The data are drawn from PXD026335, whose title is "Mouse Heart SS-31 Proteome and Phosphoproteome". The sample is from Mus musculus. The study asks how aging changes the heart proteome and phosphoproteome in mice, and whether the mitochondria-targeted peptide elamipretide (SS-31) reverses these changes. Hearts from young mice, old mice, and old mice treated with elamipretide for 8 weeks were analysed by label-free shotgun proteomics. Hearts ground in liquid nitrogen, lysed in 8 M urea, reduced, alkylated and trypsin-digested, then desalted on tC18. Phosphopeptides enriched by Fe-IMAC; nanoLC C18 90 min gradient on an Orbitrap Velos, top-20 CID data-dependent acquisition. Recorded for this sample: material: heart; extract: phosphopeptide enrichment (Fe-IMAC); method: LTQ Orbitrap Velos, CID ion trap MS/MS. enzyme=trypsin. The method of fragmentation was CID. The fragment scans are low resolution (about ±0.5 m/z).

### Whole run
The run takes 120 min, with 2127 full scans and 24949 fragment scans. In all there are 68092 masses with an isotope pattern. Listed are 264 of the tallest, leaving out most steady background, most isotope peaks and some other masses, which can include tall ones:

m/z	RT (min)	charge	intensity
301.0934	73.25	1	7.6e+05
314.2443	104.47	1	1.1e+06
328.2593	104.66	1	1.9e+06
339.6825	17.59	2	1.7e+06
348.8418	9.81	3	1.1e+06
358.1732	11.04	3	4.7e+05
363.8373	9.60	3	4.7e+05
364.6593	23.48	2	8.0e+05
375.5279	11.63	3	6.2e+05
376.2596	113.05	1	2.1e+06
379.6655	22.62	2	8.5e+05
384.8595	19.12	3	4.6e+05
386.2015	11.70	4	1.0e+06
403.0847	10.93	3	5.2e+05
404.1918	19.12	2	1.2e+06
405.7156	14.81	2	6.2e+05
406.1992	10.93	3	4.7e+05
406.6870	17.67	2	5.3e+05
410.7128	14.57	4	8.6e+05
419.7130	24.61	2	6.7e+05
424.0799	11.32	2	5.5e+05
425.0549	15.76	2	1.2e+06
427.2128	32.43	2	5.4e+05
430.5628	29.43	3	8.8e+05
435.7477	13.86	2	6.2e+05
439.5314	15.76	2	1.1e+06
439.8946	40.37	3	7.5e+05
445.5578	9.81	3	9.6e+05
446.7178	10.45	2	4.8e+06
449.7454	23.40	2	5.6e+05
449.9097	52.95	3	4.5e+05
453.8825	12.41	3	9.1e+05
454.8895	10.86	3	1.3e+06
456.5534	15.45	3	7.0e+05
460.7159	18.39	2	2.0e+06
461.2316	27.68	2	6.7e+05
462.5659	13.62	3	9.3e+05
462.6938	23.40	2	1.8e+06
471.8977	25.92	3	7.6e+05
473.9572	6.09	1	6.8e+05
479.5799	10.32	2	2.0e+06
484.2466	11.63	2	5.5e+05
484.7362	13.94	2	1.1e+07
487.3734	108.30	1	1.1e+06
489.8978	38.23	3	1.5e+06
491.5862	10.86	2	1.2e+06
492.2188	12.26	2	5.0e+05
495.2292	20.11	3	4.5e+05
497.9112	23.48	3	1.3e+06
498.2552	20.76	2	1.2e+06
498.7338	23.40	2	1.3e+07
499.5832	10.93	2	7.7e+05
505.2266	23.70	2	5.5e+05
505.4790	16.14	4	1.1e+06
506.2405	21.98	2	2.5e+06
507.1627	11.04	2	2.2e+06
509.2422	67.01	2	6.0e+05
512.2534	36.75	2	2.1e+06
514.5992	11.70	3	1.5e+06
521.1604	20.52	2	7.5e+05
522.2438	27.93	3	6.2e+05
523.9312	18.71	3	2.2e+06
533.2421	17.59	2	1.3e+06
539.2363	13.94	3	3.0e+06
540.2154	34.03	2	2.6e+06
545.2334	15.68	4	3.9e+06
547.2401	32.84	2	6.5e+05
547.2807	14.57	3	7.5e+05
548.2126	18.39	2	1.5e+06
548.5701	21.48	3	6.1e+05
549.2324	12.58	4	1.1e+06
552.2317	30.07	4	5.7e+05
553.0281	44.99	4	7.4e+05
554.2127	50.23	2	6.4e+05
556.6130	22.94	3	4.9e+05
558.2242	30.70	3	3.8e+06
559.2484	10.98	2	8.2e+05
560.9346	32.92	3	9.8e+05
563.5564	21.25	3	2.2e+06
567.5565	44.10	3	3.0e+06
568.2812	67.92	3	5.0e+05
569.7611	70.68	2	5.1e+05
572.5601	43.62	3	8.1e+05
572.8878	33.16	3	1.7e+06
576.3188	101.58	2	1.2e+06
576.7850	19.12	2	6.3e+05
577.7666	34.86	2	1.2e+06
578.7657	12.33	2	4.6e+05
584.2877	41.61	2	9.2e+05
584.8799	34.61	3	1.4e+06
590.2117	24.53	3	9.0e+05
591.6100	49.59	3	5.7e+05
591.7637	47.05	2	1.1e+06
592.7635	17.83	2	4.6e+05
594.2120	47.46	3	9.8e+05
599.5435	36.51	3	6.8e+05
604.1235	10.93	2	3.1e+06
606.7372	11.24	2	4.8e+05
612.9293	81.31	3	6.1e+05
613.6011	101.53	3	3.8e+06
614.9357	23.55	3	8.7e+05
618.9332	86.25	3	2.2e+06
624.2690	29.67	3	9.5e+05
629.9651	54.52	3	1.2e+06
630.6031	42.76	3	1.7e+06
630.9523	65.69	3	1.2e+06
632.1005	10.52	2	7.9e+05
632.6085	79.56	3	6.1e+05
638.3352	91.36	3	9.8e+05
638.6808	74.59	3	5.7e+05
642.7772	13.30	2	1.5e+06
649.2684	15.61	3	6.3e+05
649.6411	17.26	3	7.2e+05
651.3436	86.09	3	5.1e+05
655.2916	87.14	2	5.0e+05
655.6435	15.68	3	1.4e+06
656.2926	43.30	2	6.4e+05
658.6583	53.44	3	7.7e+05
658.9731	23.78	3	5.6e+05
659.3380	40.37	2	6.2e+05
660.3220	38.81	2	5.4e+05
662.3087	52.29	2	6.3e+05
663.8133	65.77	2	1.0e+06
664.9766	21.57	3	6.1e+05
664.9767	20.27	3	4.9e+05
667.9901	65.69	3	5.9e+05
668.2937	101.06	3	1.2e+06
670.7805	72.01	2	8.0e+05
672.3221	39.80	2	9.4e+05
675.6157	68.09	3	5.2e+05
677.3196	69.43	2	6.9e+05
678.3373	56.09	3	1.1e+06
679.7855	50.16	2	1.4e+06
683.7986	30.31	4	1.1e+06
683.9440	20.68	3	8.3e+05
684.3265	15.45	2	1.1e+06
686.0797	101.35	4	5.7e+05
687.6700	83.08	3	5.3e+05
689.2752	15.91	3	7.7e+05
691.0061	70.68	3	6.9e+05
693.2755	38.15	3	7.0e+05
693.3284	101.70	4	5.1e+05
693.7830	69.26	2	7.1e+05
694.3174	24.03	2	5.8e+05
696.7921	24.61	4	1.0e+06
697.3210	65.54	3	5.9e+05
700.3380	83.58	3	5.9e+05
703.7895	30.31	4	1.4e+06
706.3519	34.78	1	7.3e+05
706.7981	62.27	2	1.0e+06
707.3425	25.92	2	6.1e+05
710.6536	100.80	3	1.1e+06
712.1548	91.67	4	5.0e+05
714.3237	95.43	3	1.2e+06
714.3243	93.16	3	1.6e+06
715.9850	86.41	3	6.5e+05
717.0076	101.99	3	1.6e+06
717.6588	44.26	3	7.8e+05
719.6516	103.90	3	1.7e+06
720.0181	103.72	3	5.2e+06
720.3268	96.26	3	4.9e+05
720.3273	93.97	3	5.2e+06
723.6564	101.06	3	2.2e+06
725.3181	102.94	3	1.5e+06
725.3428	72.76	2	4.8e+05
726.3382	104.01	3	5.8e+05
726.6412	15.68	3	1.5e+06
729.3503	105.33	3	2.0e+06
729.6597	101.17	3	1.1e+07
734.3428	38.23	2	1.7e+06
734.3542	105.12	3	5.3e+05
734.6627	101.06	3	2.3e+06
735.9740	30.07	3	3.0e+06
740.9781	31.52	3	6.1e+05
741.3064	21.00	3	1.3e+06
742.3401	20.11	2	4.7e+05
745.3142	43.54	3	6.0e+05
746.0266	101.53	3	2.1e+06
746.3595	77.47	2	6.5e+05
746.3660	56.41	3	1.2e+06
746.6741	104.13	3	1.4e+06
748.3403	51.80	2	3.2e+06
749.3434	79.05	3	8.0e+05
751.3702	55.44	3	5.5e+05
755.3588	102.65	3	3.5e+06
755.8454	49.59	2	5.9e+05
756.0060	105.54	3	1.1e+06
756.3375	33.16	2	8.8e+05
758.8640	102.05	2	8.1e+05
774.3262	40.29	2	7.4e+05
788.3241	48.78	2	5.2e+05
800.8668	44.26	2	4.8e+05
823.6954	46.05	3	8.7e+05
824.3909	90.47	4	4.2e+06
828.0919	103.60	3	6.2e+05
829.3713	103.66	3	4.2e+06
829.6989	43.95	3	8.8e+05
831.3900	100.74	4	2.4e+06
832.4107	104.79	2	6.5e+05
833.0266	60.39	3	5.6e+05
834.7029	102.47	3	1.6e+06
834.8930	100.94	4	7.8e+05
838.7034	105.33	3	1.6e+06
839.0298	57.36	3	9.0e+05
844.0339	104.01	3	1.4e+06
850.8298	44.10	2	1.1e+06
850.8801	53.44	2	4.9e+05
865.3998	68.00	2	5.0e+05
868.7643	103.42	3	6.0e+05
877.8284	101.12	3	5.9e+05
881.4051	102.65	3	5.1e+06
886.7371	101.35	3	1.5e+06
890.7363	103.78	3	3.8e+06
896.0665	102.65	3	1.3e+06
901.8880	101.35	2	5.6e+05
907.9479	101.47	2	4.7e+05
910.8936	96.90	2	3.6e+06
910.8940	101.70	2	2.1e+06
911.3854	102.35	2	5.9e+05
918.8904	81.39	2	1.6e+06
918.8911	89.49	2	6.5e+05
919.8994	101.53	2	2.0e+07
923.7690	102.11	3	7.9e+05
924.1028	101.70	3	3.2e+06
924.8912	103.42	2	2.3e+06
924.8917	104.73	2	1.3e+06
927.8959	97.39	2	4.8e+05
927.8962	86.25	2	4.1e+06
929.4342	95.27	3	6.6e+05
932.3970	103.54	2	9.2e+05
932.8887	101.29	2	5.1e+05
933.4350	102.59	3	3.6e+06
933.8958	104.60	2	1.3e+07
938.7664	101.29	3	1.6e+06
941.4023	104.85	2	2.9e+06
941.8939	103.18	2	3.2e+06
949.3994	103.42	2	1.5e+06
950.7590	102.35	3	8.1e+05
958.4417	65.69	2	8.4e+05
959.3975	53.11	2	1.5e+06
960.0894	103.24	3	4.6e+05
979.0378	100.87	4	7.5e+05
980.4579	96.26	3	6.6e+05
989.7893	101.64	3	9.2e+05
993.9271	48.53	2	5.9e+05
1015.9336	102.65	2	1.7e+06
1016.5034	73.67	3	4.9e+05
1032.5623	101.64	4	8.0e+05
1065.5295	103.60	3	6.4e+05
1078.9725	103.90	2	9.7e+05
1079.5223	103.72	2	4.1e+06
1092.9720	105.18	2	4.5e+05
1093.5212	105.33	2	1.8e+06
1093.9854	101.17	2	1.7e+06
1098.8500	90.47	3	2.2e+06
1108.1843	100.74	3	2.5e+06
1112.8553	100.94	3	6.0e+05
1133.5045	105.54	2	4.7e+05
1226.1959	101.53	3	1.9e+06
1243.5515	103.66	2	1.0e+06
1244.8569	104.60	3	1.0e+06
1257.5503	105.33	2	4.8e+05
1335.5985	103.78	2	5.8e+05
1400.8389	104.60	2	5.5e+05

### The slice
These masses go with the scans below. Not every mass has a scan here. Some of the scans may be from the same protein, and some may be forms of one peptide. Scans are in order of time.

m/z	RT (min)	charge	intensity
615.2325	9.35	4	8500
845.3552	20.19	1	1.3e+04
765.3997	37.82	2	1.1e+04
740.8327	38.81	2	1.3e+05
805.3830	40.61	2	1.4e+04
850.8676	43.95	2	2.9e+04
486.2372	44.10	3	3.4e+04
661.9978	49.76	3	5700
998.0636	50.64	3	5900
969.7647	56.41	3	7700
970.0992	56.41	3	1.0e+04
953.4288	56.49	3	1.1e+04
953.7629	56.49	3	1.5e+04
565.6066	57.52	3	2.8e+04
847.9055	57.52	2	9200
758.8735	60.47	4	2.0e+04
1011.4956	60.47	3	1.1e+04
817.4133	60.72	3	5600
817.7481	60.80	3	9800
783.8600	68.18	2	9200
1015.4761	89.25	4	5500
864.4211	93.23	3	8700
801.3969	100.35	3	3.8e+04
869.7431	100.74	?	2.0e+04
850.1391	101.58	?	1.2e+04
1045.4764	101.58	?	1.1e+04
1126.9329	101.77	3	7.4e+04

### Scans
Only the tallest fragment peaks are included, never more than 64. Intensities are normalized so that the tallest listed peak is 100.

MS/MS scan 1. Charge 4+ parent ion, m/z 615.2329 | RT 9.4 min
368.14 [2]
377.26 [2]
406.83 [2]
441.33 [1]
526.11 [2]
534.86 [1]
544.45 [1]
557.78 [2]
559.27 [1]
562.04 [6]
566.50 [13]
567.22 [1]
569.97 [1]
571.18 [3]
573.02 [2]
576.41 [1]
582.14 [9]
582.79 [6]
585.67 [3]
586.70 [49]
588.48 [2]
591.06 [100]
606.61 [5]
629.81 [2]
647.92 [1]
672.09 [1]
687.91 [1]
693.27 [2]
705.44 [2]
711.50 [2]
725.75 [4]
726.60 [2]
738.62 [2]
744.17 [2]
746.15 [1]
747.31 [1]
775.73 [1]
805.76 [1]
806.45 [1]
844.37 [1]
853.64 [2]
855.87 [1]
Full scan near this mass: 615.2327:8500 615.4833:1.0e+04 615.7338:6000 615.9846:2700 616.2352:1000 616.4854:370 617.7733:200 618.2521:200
Marked peaks: none made
Top candidate: no confident match

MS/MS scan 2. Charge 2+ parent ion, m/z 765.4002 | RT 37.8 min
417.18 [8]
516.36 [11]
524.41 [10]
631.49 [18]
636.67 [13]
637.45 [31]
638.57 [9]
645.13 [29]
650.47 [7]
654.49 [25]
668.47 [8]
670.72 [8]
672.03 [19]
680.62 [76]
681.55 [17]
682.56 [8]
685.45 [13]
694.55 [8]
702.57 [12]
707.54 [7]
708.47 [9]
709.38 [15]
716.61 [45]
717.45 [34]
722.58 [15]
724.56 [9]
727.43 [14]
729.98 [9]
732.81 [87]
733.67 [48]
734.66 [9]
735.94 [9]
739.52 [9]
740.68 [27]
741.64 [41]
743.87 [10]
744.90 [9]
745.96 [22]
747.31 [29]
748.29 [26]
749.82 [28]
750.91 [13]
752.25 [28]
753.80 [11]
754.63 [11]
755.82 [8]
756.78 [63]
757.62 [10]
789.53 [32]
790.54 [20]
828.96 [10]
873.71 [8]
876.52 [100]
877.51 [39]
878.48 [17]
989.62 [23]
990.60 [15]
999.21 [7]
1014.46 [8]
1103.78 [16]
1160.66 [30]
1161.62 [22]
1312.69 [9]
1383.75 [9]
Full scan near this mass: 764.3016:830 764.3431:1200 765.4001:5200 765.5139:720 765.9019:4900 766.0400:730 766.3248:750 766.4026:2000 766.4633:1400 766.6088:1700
Marked peaks: y4 (417.18); y5 +V (516.36); y6 +D (631.49); y7 +A (702.57); y8 +S (789.53); y9 +S (876.52); y10 +L (989.62); y11 +N (1103.78); y12 +G (1160.66); y13++ +Q (645.13); y14++ +A (680.62); y15++ +V (729.98); b7 (654.49); b8 +S (741.64); b11 +SAD (1014.46); b14 +VQA (1312.69); b15 +A (1383.75); y7-NH3 (685.45); b6-NH3 (524.41); b7-NH3 (637.45); b8-NH3 (724.56); precursor-H2O++ (756.78); b7-NH3 isotope (638.57); y8 isotope (790.54); y9 isotope (877.51); y10 isotope (990.60); y12 isotope (1161.62)
Top candidate: AVAQGNLSSADVQAAK
Probability: 99%
Protein: Cytochrome b-c1 complex subunit 2, mitochondrial (Uqcrc2, Q9DB77)

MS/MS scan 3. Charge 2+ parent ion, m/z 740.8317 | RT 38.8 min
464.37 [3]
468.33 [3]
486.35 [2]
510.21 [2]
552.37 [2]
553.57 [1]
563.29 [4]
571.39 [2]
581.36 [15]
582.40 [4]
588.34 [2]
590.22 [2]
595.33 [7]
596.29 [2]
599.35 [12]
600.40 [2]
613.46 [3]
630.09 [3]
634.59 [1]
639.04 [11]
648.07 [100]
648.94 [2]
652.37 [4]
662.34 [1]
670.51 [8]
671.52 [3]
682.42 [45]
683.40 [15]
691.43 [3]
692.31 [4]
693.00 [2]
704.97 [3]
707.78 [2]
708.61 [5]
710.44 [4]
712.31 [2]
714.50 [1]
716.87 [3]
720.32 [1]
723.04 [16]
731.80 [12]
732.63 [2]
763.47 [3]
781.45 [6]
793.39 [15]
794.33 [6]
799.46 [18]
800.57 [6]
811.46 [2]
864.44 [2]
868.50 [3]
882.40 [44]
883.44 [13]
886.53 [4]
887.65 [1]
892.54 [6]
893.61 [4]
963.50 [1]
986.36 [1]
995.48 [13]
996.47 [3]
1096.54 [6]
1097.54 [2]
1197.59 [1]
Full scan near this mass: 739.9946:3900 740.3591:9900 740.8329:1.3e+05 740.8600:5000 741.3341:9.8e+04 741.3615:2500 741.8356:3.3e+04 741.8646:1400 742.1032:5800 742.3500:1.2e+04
Marked peaks: y5 (595.33); y6 +S (682.42); y7 +E (811.46); y8 +A (882.40); y9 +L (995.48); y10 +T (1096.54); y12++ +PT (648.07); b6 (599.35); b7 +A (670.51); b8 +E (799.46); b9 +S (886.53); y7-H2O (793.39); y8-H2O (864.44); y12-H2O++ (639.04); b5-H2O (468.33); b6-H2O (581.36); b7-H2O (652.37); b8-H2O (781.45); b9-H2O (868.50); precursor-H2O++ (731.80); b6-H2O isotope (582.40); y5 isotope (596.29); b6 isotope (600.40); b7 isotope (671.52); b8 isotope (800.57); y8 isotope (883.44); b9 isotope (887.65); y9 isotope (996.47); y10 isotope (1097.54)
Top candidate: DAPTTLAESPSS(ph)PK
Probability: 75%
Could also be: DAPTTLAESPS(ph)SPK (prob. 20%)
The fragments leave the site open.
Protein: Nascent polypeptide-associated complex subunit alpha, muscle-specific form (Naca, P70670)

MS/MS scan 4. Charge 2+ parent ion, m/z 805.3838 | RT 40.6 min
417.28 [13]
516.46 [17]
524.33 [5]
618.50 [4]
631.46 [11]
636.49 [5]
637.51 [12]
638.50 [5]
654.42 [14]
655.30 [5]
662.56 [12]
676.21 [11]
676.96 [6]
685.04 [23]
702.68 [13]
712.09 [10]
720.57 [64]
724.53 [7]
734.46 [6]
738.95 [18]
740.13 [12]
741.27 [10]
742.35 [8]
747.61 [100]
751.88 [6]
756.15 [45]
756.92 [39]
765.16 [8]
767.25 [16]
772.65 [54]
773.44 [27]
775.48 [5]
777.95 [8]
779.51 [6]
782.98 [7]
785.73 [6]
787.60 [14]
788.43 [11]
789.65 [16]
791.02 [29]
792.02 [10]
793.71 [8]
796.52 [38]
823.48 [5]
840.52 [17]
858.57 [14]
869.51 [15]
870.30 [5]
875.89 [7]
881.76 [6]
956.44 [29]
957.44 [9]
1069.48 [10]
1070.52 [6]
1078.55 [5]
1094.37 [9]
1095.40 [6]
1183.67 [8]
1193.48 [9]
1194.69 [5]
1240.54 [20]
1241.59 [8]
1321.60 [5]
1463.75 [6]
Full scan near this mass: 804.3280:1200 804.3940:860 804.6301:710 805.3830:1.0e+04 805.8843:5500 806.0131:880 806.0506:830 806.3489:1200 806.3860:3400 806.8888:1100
Relative to scan 2, the neutral mass is about 79.97 Da heavier. Recurring here: that scan's b7, y4, y5, y6 and y7. Shifted by that mass: scan 2's b11 to 1094.37, b15 to 1463.75, y8 to 869.51, y9 to 956.44, y10 to 1069.48.
Marked peaks: y4 (417.28); y5 +V (516.46); y6 +D (631.46); y7 +A (702.68); y8 +S(ph) (869.51); y9 +S (956.44); y10 +L (1069.48); y11 +N (1183.67); y12 +G (1240.54); y13++ +Q (685.04); y14++ +A (720.57); b7 (654.42); b11 (1094.37); b12 +V (1193.48); b13 +Q (1321.60); b15 +AA (1463.75); y9-H3PO4 (858.57); b6-NH3 (524.33); b7-H2O (636.49); b7-NH3 (637.51); b8-NH3 (724.53); precursor-H3PO4++ (756.15); precursor-H2O++ (796.52); b7-NH3 isotope (638.50); b7 isotope (655.30); y9 isotope (957.44); y10 isotope (1070.52); y12 isotope (1241.59)
Top candidate: AVAQGNLSS(ph)ADVQAAK
Probability: 80%
Could also be: AVAQGNLS(ph)SADVQAAK (prob. 15%)
The fragments leave the site open.
Protein: Cytochrome b-c1 complex subunit 2, mitochondrial (Uqcrc2, Q9DB77)

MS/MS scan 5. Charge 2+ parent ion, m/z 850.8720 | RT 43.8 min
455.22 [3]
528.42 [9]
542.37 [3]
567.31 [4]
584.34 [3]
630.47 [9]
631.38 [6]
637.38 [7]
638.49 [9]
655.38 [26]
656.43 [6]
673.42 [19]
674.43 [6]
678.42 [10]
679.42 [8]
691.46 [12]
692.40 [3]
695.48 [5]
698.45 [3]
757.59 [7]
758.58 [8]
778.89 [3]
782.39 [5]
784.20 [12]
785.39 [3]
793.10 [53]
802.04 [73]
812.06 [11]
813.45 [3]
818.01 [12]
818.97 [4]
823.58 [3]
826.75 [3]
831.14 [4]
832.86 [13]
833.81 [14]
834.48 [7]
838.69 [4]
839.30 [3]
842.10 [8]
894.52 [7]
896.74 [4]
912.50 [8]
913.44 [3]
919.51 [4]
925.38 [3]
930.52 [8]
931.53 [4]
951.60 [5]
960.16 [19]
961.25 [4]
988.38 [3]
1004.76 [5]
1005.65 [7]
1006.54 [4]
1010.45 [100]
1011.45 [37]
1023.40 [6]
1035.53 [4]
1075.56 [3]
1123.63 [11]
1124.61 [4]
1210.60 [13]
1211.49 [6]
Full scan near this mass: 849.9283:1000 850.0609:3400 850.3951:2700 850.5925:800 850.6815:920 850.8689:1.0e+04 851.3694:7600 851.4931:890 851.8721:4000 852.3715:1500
Marked peaks: y4 (528.42); y5 +S(ph) (695.48); y6 +S (782.39); y7 +M (913.44); y8 +P (1010.45); y9 +L (1123.63); y10 +S (1210.60); b8 (691.46); b10 +PM (919.51); y5-NH3 (678.42); y8-H3PO4 (912.50); b8-H2O (673.42); b12-H3PO4 (1075.56); precursor-H3PO4++ (802.04); precursor-H2O++ (842.10); b8-H2O isotope (674.43); b8 isotope (692.40); y8 isotope (1011.45); y9 isotope (1124.61); y10 isotope (1211.49)
Top candidate: GSSSTASLPMSS(ph)PQQR
Probability: 98%
Protein: Popeye domain-containing protein 1 (Popdc1, Q9ES83)

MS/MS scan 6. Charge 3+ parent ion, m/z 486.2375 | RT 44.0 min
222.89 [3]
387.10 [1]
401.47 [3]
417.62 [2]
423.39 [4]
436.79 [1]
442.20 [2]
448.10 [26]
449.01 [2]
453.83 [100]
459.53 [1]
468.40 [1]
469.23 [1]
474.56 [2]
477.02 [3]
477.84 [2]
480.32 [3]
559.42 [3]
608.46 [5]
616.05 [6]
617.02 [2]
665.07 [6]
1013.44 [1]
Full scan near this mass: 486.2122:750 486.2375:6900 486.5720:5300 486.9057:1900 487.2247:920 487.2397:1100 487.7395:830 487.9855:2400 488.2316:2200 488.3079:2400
Marked peaks: y3++ +LRR (222.89); y6++ +LED (401.47); y9++ +S(ph)C(cam)S (608.46); y10++ +L (665.07); b8 (1013.44); y10-H3PO4++ (616.05); precursor-H3PO4+++ (453.83); precursor-H2O+++ (480.32)
Top candidate: KLS(ph)C(cam)SLEDLRR
Probability: 60%
Could also be: KLSC(cam)S(ph)LEDLRR (prob. 35%)
The fragments leave the site open.
Protein: Liprin-beta-2 (Ppfibp2, O35711)

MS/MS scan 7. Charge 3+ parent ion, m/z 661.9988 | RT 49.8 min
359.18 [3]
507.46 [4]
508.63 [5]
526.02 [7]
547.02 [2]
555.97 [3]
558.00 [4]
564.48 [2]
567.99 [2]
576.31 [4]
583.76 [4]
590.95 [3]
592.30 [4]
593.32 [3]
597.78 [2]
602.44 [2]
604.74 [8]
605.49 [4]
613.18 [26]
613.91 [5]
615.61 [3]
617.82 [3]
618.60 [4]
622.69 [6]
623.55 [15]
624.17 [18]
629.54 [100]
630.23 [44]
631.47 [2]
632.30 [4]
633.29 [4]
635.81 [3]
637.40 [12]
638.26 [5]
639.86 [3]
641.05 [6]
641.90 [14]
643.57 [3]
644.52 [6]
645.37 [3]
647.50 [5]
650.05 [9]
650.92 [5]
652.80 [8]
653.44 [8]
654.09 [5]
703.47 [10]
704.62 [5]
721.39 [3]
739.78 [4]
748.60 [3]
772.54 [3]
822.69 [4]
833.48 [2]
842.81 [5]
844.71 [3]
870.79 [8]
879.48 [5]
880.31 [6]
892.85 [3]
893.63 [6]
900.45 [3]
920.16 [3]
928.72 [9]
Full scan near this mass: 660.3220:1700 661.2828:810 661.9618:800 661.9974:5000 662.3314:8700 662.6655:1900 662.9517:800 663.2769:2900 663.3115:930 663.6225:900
Marked peaks: y6 (703.47); y17++ (928.72); b13-H3PO4++ (641.05); b15-H3PO4++ (748.60); precursor-H3PO4+++ (629.54); y6 isotope (704.62)
Top candidate: KATEIAASKDVS(ph)PSQFPK
Probability: 95%
Protein: Nascent polypeptide-associated complex subunit alpha, muscle-specific form (Naca, P70670)

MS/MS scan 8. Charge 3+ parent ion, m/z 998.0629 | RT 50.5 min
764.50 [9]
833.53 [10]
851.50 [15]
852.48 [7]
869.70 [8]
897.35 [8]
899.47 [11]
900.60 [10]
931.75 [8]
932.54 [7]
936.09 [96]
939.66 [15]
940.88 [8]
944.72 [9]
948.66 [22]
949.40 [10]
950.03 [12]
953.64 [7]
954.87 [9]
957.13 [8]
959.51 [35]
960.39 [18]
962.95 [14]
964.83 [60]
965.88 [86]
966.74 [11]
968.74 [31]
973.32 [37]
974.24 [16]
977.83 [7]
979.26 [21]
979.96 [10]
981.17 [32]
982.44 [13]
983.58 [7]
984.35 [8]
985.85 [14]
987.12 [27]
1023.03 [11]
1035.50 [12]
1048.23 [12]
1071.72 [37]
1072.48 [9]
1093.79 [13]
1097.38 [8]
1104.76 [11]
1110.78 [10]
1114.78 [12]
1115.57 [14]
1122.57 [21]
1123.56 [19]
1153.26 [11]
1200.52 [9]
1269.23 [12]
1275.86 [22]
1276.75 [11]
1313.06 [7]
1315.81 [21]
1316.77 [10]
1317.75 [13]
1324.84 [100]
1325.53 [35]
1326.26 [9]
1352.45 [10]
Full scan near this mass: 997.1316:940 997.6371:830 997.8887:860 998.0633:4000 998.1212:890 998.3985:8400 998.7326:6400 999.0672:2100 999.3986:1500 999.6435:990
Marked peaks: y7 (899.47); y9 +DW (1200.52); y16++ (936.09); y18++ +SS (1023.03); y19++ +P (1071.72); y24++ (1324.84); b8 (764.50); b9 +S (851.50); b10 +P (948.66); b11 +S (1035.50); b12 +S (1122.57); b19++ (897.35); precursor-H3PO4+++ (965.88); b9 isotope (852.48)
Top candidate: DGTAPPPQSPSSPGSGQDEDWSDEES(ph)PR
Probability: 55%
Could also be: DGTAPPPQSPSSPGSGQDEDWS(ph)DEESPR (prob. 30%)
The fragments leave the site open.
Protein: Protein kinase C and casein kinase II substrate protein 3 (Pacsin3, Q99JB8)

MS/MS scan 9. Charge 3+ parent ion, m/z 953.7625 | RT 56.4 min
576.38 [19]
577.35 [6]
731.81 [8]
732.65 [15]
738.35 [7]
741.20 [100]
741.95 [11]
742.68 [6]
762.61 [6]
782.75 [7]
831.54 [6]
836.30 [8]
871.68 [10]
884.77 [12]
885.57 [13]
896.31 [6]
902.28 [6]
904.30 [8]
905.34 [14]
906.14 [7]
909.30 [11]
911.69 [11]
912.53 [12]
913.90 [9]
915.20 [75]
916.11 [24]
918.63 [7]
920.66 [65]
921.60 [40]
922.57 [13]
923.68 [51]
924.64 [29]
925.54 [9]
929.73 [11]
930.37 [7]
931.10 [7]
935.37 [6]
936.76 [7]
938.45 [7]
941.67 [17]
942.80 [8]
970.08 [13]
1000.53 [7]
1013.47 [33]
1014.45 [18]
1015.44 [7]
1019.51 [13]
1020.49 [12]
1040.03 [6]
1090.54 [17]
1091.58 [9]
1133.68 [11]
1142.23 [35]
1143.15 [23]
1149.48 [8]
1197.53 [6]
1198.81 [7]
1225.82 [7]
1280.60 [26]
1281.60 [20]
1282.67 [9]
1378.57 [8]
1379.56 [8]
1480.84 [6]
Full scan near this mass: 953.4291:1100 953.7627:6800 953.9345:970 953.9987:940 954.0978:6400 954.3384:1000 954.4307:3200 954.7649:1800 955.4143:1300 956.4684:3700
Marked peaks: y6 (576.38); y11 (1019.51); y12 +A (1090.54); y16 (1480.84); y16++ (741.20); y17++ +T(ph) (831.54); y19++ +PS (923.68); b10 (1013.47); b12 +PS (1197.53); b13 +T(ph) (1378.57); b19++ (970.08); b23++ (1142.23); y17-H3PO4++ (782.75); b13-H3PO4 (1280.60); b18-H3PO4++ (871.68); b18-H2O++ (911.69); b21-H2O++ (1040.03); b26-H3PO4++ (1198.81); y6 isotope (577.35); b10 isotope (1014.45); y12 isotope (1091.58); b13-H3PO4 isotope (1281.60); b13 isotope (1379.56)
Top candidate: AGGPKPC(cam)SEEPST(ph)PPPVAVGTGEPGGSMK isolated at M+1
Probability: 80%
Could also be: AGGPKPC(cam)SEEPS(ph)TPPPVAVGTGEPGGSMK isolated at M+1 (prob. 5%)
The fragments leave the site open.
Protein: Smoothelin (Smtn, Q921U8)

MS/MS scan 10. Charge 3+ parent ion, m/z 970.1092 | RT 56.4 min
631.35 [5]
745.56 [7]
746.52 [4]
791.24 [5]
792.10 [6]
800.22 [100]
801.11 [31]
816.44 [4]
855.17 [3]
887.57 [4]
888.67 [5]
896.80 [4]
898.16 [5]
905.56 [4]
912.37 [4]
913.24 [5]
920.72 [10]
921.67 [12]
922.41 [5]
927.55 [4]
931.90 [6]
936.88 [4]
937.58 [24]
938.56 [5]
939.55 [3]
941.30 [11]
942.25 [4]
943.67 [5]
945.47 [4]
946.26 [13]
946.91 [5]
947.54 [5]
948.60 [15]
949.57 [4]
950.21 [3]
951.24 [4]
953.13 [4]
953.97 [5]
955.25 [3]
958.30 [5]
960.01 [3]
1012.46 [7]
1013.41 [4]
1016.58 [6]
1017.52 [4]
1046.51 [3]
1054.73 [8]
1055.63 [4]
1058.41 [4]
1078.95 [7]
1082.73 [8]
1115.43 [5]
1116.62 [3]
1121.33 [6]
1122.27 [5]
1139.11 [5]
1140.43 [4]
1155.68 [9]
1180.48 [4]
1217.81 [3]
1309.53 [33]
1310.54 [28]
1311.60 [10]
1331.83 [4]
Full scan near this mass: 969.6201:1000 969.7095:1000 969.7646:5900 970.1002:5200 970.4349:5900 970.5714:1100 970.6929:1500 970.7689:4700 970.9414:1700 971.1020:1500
Marked peaks: y6 (631.35); y8 +AN (816.44); y9 +A (887.57); y10 +E (1016.58); y19++ (948.60); y21++ +PD (1054.73); b8 (1012.46); b10 +PA (1180.48); b11 +E (1309.53); b17++ (946.26); b21++ (1139.11); y16++ or b6 (800.22); b8 isotope (1013.41); y10 isotope (1017.52); b11 isotope (1310.54)
Top candidate: RSS(ph)LM(ox)EPDPAEPPSTTVEAANGAEQAR isolated at M+1
Probability: 45%
Could also be: RS(ph)SLM(ox)EPDPAEPPSTTVEAANGAEQAR isolated at M+1 (prob. 45%)
The fragments leave the site open.
Protein: a variant or close relative of Smoothelin (Smtn, Q921U8)

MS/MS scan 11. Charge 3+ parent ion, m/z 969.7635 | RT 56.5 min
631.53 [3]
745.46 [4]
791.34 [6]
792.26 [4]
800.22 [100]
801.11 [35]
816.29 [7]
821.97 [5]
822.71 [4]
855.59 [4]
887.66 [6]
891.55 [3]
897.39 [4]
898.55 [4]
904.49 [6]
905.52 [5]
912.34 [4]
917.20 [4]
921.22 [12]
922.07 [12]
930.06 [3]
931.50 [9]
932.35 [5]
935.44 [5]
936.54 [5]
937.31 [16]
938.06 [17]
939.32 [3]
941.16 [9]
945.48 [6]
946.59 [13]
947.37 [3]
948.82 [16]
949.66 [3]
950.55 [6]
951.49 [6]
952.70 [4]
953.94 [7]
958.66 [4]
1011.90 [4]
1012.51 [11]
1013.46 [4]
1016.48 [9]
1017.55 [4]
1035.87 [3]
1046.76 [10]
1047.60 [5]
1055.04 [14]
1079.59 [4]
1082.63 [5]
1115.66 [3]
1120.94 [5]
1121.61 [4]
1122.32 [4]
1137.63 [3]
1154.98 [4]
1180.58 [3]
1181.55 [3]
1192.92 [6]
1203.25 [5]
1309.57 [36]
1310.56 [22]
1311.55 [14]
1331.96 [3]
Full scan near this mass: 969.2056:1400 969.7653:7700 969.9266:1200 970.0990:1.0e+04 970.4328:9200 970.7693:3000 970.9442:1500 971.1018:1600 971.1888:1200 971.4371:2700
Marked peaks: y7 (745.46); y8 +A (816.29); y10 +EA (1016.48); y11 +V (1115.66); y19++ (948.82); b8 (1012.51); b10 +PA (1180.58); b11 +E (1309.57); b17++ (946.59); b19++ +EA (1046.76); y16++ or b6 (800.22); precursor-H3PO4+++ (937.31); b8 isotope (1013.46); y10 isotope (1017.55); b11 isotope (1310.56)
Top candidate: RSS(ph)LM(ox)EPDPAEPPSTTVEAANGAEQAR
Probability: 40%
Could also be: RS(ph)SLM(ox)EPDPAEPPSTTVEAANGAEQAR (prob. 40%); RSSLM(ox)EPDPAEPPS(ph)TTVEAANGAEQAR (prob. 10%); RSSLM(ox)EPDPAEPPSTT(ph)VEAANGAEQAR (prob. 5%)
The fragments leave the site open.
Protein: a variant or close relative of Smoothelin (Smtn, Q921U8)

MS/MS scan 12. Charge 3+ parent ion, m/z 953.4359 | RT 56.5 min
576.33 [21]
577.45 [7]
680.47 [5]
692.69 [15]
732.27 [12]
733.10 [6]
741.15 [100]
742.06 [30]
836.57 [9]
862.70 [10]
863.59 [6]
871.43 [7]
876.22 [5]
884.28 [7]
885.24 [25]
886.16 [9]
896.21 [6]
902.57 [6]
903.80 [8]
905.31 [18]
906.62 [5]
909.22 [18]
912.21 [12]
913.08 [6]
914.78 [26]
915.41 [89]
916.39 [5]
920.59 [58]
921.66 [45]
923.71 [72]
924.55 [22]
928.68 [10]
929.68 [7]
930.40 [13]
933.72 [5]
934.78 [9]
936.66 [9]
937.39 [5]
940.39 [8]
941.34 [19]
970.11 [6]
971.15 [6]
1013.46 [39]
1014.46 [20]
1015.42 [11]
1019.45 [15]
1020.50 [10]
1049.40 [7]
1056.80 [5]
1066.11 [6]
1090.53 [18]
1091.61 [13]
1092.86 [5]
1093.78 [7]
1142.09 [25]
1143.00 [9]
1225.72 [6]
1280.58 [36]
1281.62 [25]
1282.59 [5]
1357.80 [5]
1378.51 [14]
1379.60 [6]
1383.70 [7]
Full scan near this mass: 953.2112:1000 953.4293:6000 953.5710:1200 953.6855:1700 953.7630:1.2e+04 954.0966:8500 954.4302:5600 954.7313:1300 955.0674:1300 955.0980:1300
Marked peaks: y6 (576.33); y11 (1019.45); y12 +A (1090.53); y15 +PPV (1383.70); y15++ (692.69); y16++ +P (741.15); y19++ +PS(ph)T (923.71); b9 (884.28); b10 +E (1013.46); b13 +PS(ph)T (1378.51); b17++ (885.24); b19++ +AV (970.11); b13-H3PO4 (1280.58); b18-H3PO4++ (871.43); y6 isotope (577.45); b10 isotope (1014.46); y11 isotope (1020.50); y12 isotope (1091.61); b13-H3PO4 isotope (1281.62); b13 isotope (1379.60)
Top candidate: AGGPKPC(cam)SEEPS(ph)TPPPVAVGTGEPGGSMK
Probability: 50%
Could also be: AGGPKPC(cam)SEEPST(ph)PPPVAVGTGEPGGSMK (prob. 40%)
The fragments leave the site open.
Protein: Smoothelin (Smtn, Q921U8)

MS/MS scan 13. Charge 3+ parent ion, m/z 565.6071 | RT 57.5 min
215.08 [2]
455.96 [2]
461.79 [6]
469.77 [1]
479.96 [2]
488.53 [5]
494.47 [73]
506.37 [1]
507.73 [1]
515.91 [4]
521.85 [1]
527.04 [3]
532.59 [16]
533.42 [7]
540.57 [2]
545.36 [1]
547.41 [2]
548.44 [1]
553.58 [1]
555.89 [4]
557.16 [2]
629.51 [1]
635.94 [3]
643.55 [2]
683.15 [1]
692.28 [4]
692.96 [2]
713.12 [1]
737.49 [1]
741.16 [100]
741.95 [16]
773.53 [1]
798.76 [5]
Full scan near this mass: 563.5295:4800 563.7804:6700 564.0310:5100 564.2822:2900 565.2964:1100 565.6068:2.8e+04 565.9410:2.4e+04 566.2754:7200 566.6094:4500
Marked peaks: y11++ (635.94); y13++ +PI (741.16); y13+++ (494.47); y14+++ +D (532.59)
Top candidate: VDPIMSDVTPTS(ph)PKK
Probability: 85%
Could also be: VDPIMSDVTPT(ph)SPKK (prob. 5%)
The fragments leave the site open.
Protein: Nascent polypeptide-associated complex subunit alpha, muscle-specific form (Naca, P70670)

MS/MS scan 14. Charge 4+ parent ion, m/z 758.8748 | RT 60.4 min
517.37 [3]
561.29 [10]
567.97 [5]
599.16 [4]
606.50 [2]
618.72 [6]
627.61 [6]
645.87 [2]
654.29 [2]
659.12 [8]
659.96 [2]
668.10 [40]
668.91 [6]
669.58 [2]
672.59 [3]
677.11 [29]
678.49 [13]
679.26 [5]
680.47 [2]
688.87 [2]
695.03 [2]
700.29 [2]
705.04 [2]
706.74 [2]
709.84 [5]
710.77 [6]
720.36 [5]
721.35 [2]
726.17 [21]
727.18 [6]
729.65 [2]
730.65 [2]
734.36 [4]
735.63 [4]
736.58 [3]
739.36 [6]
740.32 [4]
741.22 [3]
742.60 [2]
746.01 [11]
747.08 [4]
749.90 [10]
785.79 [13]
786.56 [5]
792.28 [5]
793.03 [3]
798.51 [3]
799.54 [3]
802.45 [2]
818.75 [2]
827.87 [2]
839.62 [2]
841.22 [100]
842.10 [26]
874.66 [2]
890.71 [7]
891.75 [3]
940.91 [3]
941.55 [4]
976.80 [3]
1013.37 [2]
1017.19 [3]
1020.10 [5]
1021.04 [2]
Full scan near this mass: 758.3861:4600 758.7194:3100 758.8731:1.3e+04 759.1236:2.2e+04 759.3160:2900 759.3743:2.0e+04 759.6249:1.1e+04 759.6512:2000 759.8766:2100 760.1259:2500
Marked peaks: y6 (678.49); y15++ (841.22); y15+++ (561.29); y21+++ (746.01); b5 (517.37); b8 +PPS (798.51); b14++ (677.11); b23+++ (785.79); b14-H2O++ (668.10)
Top candidate: RSDSAPPSPVSATVPEEEPPAPRS(ph)PVPAK
Probability: 90%
Protein: Junctophilin-2 (Jph2, Q9ET78)

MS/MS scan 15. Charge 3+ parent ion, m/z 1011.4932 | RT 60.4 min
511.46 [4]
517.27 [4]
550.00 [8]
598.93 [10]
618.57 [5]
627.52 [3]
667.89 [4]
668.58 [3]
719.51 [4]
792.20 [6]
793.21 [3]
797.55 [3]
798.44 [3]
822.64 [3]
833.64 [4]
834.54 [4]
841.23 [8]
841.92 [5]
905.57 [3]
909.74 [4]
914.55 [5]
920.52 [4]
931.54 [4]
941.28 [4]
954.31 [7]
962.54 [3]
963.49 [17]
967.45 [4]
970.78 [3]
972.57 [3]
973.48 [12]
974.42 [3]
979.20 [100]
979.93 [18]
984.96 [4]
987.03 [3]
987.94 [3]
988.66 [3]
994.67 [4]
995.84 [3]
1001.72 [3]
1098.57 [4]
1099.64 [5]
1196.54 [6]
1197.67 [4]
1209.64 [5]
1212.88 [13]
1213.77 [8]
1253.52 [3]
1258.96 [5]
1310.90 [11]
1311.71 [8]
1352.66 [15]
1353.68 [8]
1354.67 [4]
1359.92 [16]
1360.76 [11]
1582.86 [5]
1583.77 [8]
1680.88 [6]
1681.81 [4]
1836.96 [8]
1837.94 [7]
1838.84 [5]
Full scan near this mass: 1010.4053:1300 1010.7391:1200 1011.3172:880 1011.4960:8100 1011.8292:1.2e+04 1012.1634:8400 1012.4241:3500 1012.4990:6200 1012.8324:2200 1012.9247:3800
Marked peaks: y5 (511.46); y8 +PRS(ph) (931.54); y10 +PA (1099.64); y11 +P (1196.54); y11++ (598.93); y14 +EEE (1583.77); y15 +P (1680.88); b5 (517.27); b8 +PPS (798.44); b10 +PV (994.67); b14 (1352.66); b18 (1836.96); b26++ (1359.92); y8-H3PO4 (833.64); y8-NH3 (914.55); y10-H3PO4 (1001.72); y11-H3PO4++ (550.00); y15-H3PO4 (1582.86); y24-H3PO4++ (1209.64); b14-H2O++ (667.89); b24-H3PO4++ (1212.88); b26-H3PO4++ (1310.90); precursor-H3PO4+++ (979.20); b10 isotope (995.84); y11 isotope (1197.67); b14 isotope (1353.68); y15 isotope (1681.81); b18 isotope (1837.94)
Top candidate: RSDSAPPSPVSATVPEEEPPAPRS(ph)PVPAK
Probability: 99%
Protein: Junctophilin-2 (Jph2, Q9ET78)

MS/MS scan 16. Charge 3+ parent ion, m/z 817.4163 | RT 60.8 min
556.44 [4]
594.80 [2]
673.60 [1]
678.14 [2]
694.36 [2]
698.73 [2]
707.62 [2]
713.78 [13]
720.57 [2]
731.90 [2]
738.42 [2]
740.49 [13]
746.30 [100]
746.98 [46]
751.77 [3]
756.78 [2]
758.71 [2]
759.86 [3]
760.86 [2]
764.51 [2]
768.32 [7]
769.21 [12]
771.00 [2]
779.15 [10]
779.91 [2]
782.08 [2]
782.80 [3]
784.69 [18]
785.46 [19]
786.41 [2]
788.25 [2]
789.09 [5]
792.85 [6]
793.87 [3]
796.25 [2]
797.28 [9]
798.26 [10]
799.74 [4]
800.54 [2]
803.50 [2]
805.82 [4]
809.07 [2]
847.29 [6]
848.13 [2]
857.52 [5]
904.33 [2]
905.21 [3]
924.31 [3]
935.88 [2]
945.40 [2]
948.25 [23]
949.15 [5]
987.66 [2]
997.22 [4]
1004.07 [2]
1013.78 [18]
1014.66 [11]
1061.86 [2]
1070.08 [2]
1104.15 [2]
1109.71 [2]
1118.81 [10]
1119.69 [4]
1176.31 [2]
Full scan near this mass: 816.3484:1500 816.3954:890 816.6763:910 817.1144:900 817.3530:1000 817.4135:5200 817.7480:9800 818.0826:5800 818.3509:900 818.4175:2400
Marked peaks: y14++ (746.98); y15++ +T (797.28); y18++ +SDV (948.25); y19++ +M (1013.78); y21++ +PI (1118.81); y21+++ (746.30); y22++ +D (1176.31); b8 (857.52); y16-H3PO4++ (798.26); y20+++ or y21-H3PO4+++ (713.78)
Top candidate: VDPIMSDVTPTS(ph)PKKTSATAVPK
Probability: 45%
Could also be: VDPIMSDVTPTSPKKTS(ph)ATAVPK (prob. 20%); VDPIMSDVTPTSPKKT(ph)SATAVPK (prob. 15%); VDPIMSDVTPTSPKKTSAT(ph)AVPK (prob. 10%)
The fragments leave the site open.
Protein: Nascent polypeptide-associated complex subunit alpha, muscle-specific form (Naca, P70670)

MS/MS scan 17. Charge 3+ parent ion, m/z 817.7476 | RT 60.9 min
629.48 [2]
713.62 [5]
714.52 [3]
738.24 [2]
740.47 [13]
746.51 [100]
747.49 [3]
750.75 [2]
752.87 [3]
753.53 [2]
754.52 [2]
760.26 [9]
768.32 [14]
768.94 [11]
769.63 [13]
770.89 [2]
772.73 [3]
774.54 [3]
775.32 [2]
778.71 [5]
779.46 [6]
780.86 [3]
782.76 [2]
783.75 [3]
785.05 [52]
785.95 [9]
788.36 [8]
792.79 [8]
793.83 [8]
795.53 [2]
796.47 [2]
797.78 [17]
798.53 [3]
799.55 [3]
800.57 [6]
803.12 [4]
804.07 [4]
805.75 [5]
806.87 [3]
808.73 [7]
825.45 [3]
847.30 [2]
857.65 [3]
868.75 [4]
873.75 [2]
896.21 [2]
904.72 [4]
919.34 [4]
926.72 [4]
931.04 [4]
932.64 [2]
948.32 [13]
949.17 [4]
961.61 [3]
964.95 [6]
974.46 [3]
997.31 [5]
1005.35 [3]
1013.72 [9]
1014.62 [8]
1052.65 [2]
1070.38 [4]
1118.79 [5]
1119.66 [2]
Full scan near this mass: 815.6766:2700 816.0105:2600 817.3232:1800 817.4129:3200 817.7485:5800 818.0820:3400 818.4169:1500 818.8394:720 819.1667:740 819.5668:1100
Marked peaks: y18++ (948.32); y19++ +M (1013.72); b22+++ (768.94); y21+++ or y14++ (746.51); y15++ or y16-H3PO4++ (797.78); precursor-H3PO4+++ (785.05)
Top candidate: VDPIMSDVTPTS(ph)PKKTSATAVPK isolated at M+1
Probability: 40%
Could also be: VDPIMSDVTPTSPKKTS(ph)ATAVPK isolated at M+1 (prob. 15%); anything else (prob. 45%)
The fragments leave the site open.
Protein: Nascent polypeptide-associated complex subunit alpha, muscle-specific form (Naca, P70670), if the peptide is right

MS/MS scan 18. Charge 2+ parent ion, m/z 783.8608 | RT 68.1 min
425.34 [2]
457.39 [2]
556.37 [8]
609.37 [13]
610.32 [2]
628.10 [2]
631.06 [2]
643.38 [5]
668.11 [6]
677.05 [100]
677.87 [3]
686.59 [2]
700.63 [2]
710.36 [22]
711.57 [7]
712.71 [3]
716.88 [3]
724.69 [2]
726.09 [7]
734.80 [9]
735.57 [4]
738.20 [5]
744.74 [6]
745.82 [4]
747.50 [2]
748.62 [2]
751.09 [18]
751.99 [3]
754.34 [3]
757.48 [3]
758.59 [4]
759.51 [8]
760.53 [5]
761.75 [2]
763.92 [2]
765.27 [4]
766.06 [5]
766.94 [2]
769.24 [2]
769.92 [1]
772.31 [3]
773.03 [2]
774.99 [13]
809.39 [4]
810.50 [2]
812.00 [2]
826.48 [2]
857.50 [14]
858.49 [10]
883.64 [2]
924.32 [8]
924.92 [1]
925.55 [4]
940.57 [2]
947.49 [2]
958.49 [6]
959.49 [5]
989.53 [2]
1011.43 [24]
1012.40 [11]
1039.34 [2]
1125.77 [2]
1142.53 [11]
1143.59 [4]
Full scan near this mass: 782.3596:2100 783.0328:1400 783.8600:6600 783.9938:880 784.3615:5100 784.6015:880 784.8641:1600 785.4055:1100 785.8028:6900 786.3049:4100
Marked peaks: y5 (609.37); y6 +T (710.36); y7 +V (809.39); y8 +D (924.32); y9 +S (1011.43); y10 +M (1142.53); y12++ +PI (677.05); b4 (425.34); b5 +M (556.37); b6 +S (643.38); b8 +DV (857.50); b9 +T (958.49); y8-H3PO4 (826.48); b9-H2O (940.57); precursor-H2O++ (774.99); y5 isotope (610.32); y7 isotope (810.50); b8 isotope (858.49); y9 isotope (1012.40); y10 isotope (1143.59)
Top candidate: VDPIMSDVTPTS(ph)PK
Probability: 90%
Could also be: VDPIMSDVTPT(ph)SPK (prob. 10%)
The fragments leave the site open.
Protein: Nascent polypeptide-associated complex subunit alpha, muscle-specific form (Naca, P70670)

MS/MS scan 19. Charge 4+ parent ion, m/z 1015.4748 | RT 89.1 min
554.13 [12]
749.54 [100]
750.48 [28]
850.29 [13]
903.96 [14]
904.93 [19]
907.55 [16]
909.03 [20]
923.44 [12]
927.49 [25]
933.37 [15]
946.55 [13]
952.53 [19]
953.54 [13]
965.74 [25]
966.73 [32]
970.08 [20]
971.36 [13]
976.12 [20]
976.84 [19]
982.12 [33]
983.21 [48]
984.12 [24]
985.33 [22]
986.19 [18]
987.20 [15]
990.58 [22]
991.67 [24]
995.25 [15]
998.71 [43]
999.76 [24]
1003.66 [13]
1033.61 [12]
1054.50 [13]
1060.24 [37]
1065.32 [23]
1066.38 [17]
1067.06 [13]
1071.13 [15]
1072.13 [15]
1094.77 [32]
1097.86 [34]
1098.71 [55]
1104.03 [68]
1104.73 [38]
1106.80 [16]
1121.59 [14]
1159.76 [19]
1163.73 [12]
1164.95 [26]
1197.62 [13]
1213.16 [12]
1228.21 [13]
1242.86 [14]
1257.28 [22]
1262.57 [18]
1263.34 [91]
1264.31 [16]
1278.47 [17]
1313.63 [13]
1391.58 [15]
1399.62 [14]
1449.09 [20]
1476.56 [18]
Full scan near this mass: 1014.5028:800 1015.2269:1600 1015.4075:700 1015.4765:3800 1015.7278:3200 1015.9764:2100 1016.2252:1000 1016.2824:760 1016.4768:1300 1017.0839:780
Marked peaks: none made
Top candidate: unassigned

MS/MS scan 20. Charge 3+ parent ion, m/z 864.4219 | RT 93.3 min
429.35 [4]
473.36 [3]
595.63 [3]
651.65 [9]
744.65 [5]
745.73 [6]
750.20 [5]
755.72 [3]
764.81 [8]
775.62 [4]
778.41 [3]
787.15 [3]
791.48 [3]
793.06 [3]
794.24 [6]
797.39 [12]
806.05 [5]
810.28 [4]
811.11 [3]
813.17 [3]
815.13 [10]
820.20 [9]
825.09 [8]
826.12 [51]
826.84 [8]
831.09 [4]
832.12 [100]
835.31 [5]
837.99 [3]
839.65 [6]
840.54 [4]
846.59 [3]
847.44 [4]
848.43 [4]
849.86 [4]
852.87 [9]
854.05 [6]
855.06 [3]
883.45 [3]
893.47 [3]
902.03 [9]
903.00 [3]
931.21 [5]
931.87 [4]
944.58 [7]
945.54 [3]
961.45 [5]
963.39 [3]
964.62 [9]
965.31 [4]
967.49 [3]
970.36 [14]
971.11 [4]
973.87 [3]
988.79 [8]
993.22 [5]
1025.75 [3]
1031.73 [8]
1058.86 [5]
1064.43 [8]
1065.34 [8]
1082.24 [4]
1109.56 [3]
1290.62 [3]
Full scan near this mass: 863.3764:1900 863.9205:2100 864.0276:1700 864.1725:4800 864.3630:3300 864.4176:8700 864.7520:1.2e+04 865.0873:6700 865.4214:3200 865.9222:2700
Marked peaks: y9 (944.58); y12++ +PFL (651.65); y15++ +TPE (815.13); y18++ +PGR (970.36); y22+++ (797.39); y23+++ +S (826.12); b7 (750.20); b9 +GR (963.39); b10 +T (1064.43); b12 +PE (1290.62); y23-H2O+++ (820.20); b15-H3PO4++ (775.62); precursor-H3PO4+++ (832.12); y9 isotope (945.54)
Top candidate: DSGPES(ph)PGRTPEPFLSLSLDKGPK
Probability: 55%
Could also be: DS(ph)GPESPGRTPEPFLSLSLDKGPK (prob. 25%); DSGPESPGRT(ph)PEPFLSLSLDKGPK (prob. 5%)
The fragments leave the site open.
Protein: Protein prune homolog 2 (Prune2, Q52KR3)

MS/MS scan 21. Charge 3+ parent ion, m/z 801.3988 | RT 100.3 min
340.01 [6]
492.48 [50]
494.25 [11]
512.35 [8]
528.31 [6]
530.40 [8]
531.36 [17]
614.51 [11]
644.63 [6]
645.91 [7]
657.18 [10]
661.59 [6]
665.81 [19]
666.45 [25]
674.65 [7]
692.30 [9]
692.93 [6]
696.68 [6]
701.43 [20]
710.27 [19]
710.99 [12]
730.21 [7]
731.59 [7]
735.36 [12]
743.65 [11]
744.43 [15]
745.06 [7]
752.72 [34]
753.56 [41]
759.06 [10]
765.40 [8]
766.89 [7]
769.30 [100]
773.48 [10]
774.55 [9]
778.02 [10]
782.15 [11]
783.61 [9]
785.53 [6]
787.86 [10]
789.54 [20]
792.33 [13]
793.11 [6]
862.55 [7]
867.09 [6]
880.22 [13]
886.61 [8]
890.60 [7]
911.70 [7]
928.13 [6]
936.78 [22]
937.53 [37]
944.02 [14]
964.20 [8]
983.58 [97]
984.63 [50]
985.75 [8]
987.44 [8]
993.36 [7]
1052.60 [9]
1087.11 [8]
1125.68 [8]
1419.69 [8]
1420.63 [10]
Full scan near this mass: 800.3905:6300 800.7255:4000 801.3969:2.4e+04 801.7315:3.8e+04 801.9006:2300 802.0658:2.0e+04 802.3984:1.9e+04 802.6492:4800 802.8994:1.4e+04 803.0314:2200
Marked peaks: y5 (531.36); y6 +I (644.63); y7 +E (773.48); y8 +L (886.61); y9 +P (983.58); y9++ (492.48); y11 +AA (1125.68); y14++ +GVT (692.30); y19++ (987.44); b5 (530.40); b13++ (674.65); b14 +A (1419.69); b15++ +P (759.06); b5-H2O (512.35); b13-H2O++ (665.81); b14-H3PO4++ (661.59); b14-H2O++ (701.43); b14++ or b15-H3PO4++ (710.27); b17++ or y17-NH3++ (880.22); b18++ or y18++ (936.78); y9 isotope (984.63)
Top candidate: ETPTTPS(ph)PEGVTAAPLEIPISSK
Probability: 80%
Could also be: ETPTT(ph)PSPEGVTAAPLEIPISSK (prob. 10%)
The fragments leave the site open.
Protein: Nascent polypeptide-associated complex subunit alpha, muscle-specific form (Naca, P70670)

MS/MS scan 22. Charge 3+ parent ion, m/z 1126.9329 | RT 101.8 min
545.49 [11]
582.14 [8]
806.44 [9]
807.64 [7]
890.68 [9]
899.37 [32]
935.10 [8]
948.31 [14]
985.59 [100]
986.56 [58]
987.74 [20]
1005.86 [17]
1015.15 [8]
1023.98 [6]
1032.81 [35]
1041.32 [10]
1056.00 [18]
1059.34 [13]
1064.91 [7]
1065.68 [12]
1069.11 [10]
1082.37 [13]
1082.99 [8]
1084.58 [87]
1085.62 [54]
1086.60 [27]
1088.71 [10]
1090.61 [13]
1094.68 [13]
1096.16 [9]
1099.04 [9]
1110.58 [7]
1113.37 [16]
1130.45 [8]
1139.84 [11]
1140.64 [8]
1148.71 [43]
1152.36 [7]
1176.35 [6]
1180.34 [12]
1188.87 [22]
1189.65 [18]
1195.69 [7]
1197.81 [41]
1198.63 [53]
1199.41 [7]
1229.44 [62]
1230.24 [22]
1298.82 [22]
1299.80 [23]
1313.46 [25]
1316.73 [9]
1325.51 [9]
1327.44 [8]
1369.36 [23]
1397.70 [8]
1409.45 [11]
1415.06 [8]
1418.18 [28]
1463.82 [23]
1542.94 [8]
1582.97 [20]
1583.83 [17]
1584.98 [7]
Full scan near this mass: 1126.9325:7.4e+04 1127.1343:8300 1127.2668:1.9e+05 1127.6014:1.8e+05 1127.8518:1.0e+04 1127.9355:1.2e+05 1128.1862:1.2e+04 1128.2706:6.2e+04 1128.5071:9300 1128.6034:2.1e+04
Marked peaks: y5 (545.49); y9 (985.59); y10 +V (1084.58); y12 +TI (1298.82); y17++ (899.37); y24++ (1229.44); y26++ +LS(ph) (1369.36); b16 (1582.97); b20++ (1005.86); b21++ +A (1041.32); b28++ (1418.18); b23-H3PO4++ (1099.04); b24-H2O++ (1188.87); y20++ or y30+++ (1032.81); y11 or b24++ (1197.81); precursor-H3PO4+++ (1094.68); y9 isotope (986.56); y10 isotope (1085.62); b16 isotope (1583.83)
Top candidate: SVPAVTSLS(ph)PPKAPVAPSNEATIVPTEIPTSLK
Probability: 45%
Could also be: SVPAVTS(ph)LSPPKAPVAPSNEATIVPTEIPTSLK (prob. 20%); S(ph)VPAVTSLSPPKAPVAPSNEATIVPTEIPTSLK (prob. 15%); SVPAVT(ph)SLSPPKAPVAPSNEATIVPTEIPTSLK (prob. 5%)
The fragments leave the site open.
Protein: Nascent polypeptide-associated complex subunit alpha, muscle-specific form (Naca, P70670)

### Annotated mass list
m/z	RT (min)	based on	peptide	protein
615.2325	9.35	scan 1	no label	-
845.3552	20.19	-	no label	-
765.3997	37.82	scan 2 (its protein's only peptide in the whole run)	AVAQGNLSSADVQAAK	Uqcrc2 (rests on one peptide)
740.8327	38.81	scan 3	DAPTTLAESPSS(ph)PK (site uncertain)	Naca
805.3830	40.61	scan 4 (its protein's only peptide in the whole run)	AVAQGNLSS(ph)ADVQAAK (site uncertain)	Uqcrc2 (rests on one peptide)
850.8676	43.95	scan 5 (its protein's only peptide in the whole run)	GSSSTASLPMSS(ph)PQQR	Popdc1 (rests on one peptide)
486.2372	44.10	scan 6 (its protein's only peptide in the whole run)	KLS(ph)C(cam)SLEDLRR (site uncertain)	Ppfibp2 (rests on one peptide)
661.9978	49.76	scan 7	KATEIAASKDVS(ph)PSQFPK	Naca
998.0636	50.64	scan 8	DGTAPPPQSPSSPGSGQDEDWSDEES(ph)PR (site uncertain)	Pacsin3
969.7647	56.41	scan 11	RSS(ph)LM(ox)EPDPAEPPSTTVEAANGAEQAR (site uncertain)	a variant or close relative of Smtn
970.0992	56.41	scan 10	RSS(ph)LM(ox)EPDPAEPPSTTVEAANGAEQAR isolated at M+1 (site uncertain)	a variant or close relative of Smtn
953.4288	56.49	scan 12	AGGPKPC(cam)SEEPS(ph)TPPPVAVGTGEPGGSMK (site uncertain)	Smtn
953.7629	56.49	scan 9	AGGPKPC(cam)SEEPST(ph)PPPVAVGTGEPGGSMK isolated at M+1 (site uncertain)	Smtn
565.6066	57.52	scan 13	VDPIMSDVTPTS(ph)PKK (site uncertain)	Naca
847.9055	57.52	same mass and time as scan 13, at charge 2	VDPIMSDVTPTS(ph)PKK (site uncertain)	Naca
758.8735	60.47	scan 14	RSDSAPPSPVSATVPEEEPPAPRS(ph)PVPAK	Jph2
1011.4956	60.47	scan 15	RSDSAPPSPVSATVPEEEPPAPRS(ph)PVPAK	Jph2
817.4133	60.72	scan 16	VDPIMSDVTPTS(ph)PKKTSATAVPK (site uncertain)	Naca
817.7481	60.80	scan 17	VDPIMSDVTPTS(ph)PKKTSATAVPK isolated at M+1 (only a guess)	Naca, if the peptide is right
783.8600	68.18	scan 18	VDPIMSDVTPTS(ph)PK (site uncertain)	Naca
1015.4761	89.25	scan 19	no label	-
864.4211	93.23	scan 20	DSGPES(ph)PGRTPEPFLSLSLDKGPK (site uncertain)	Prune2
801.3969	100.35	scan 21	ETPTTPS(ph)PEGVTAAPLEIPISSK (site uncertain)	Naca
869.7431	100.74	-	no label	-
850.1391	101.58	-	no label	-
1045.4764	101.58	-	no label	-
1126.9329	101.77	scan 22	SVPAVTSLS(ph)PPKAPVAPSNEATIVPTEIPTSLK (site uncertain)	Naca

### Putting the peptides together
- Scans 3, 7, 13, 16, 18, 21 and 22: 7 peptides of Nascent polypeptide-associated complex subunit alpha, muscle-specific form (Naca, P70670). These scans cover residues 811-833, 843-875, 918-935, 1394-1416 and 1481-1494 of its 2187 residues. Scan 17 may belong here too.
- Scans 9, 10, 11 and 12: 2 peptides of Smoothelin (Smtn, Q921U8) or of its close relatives.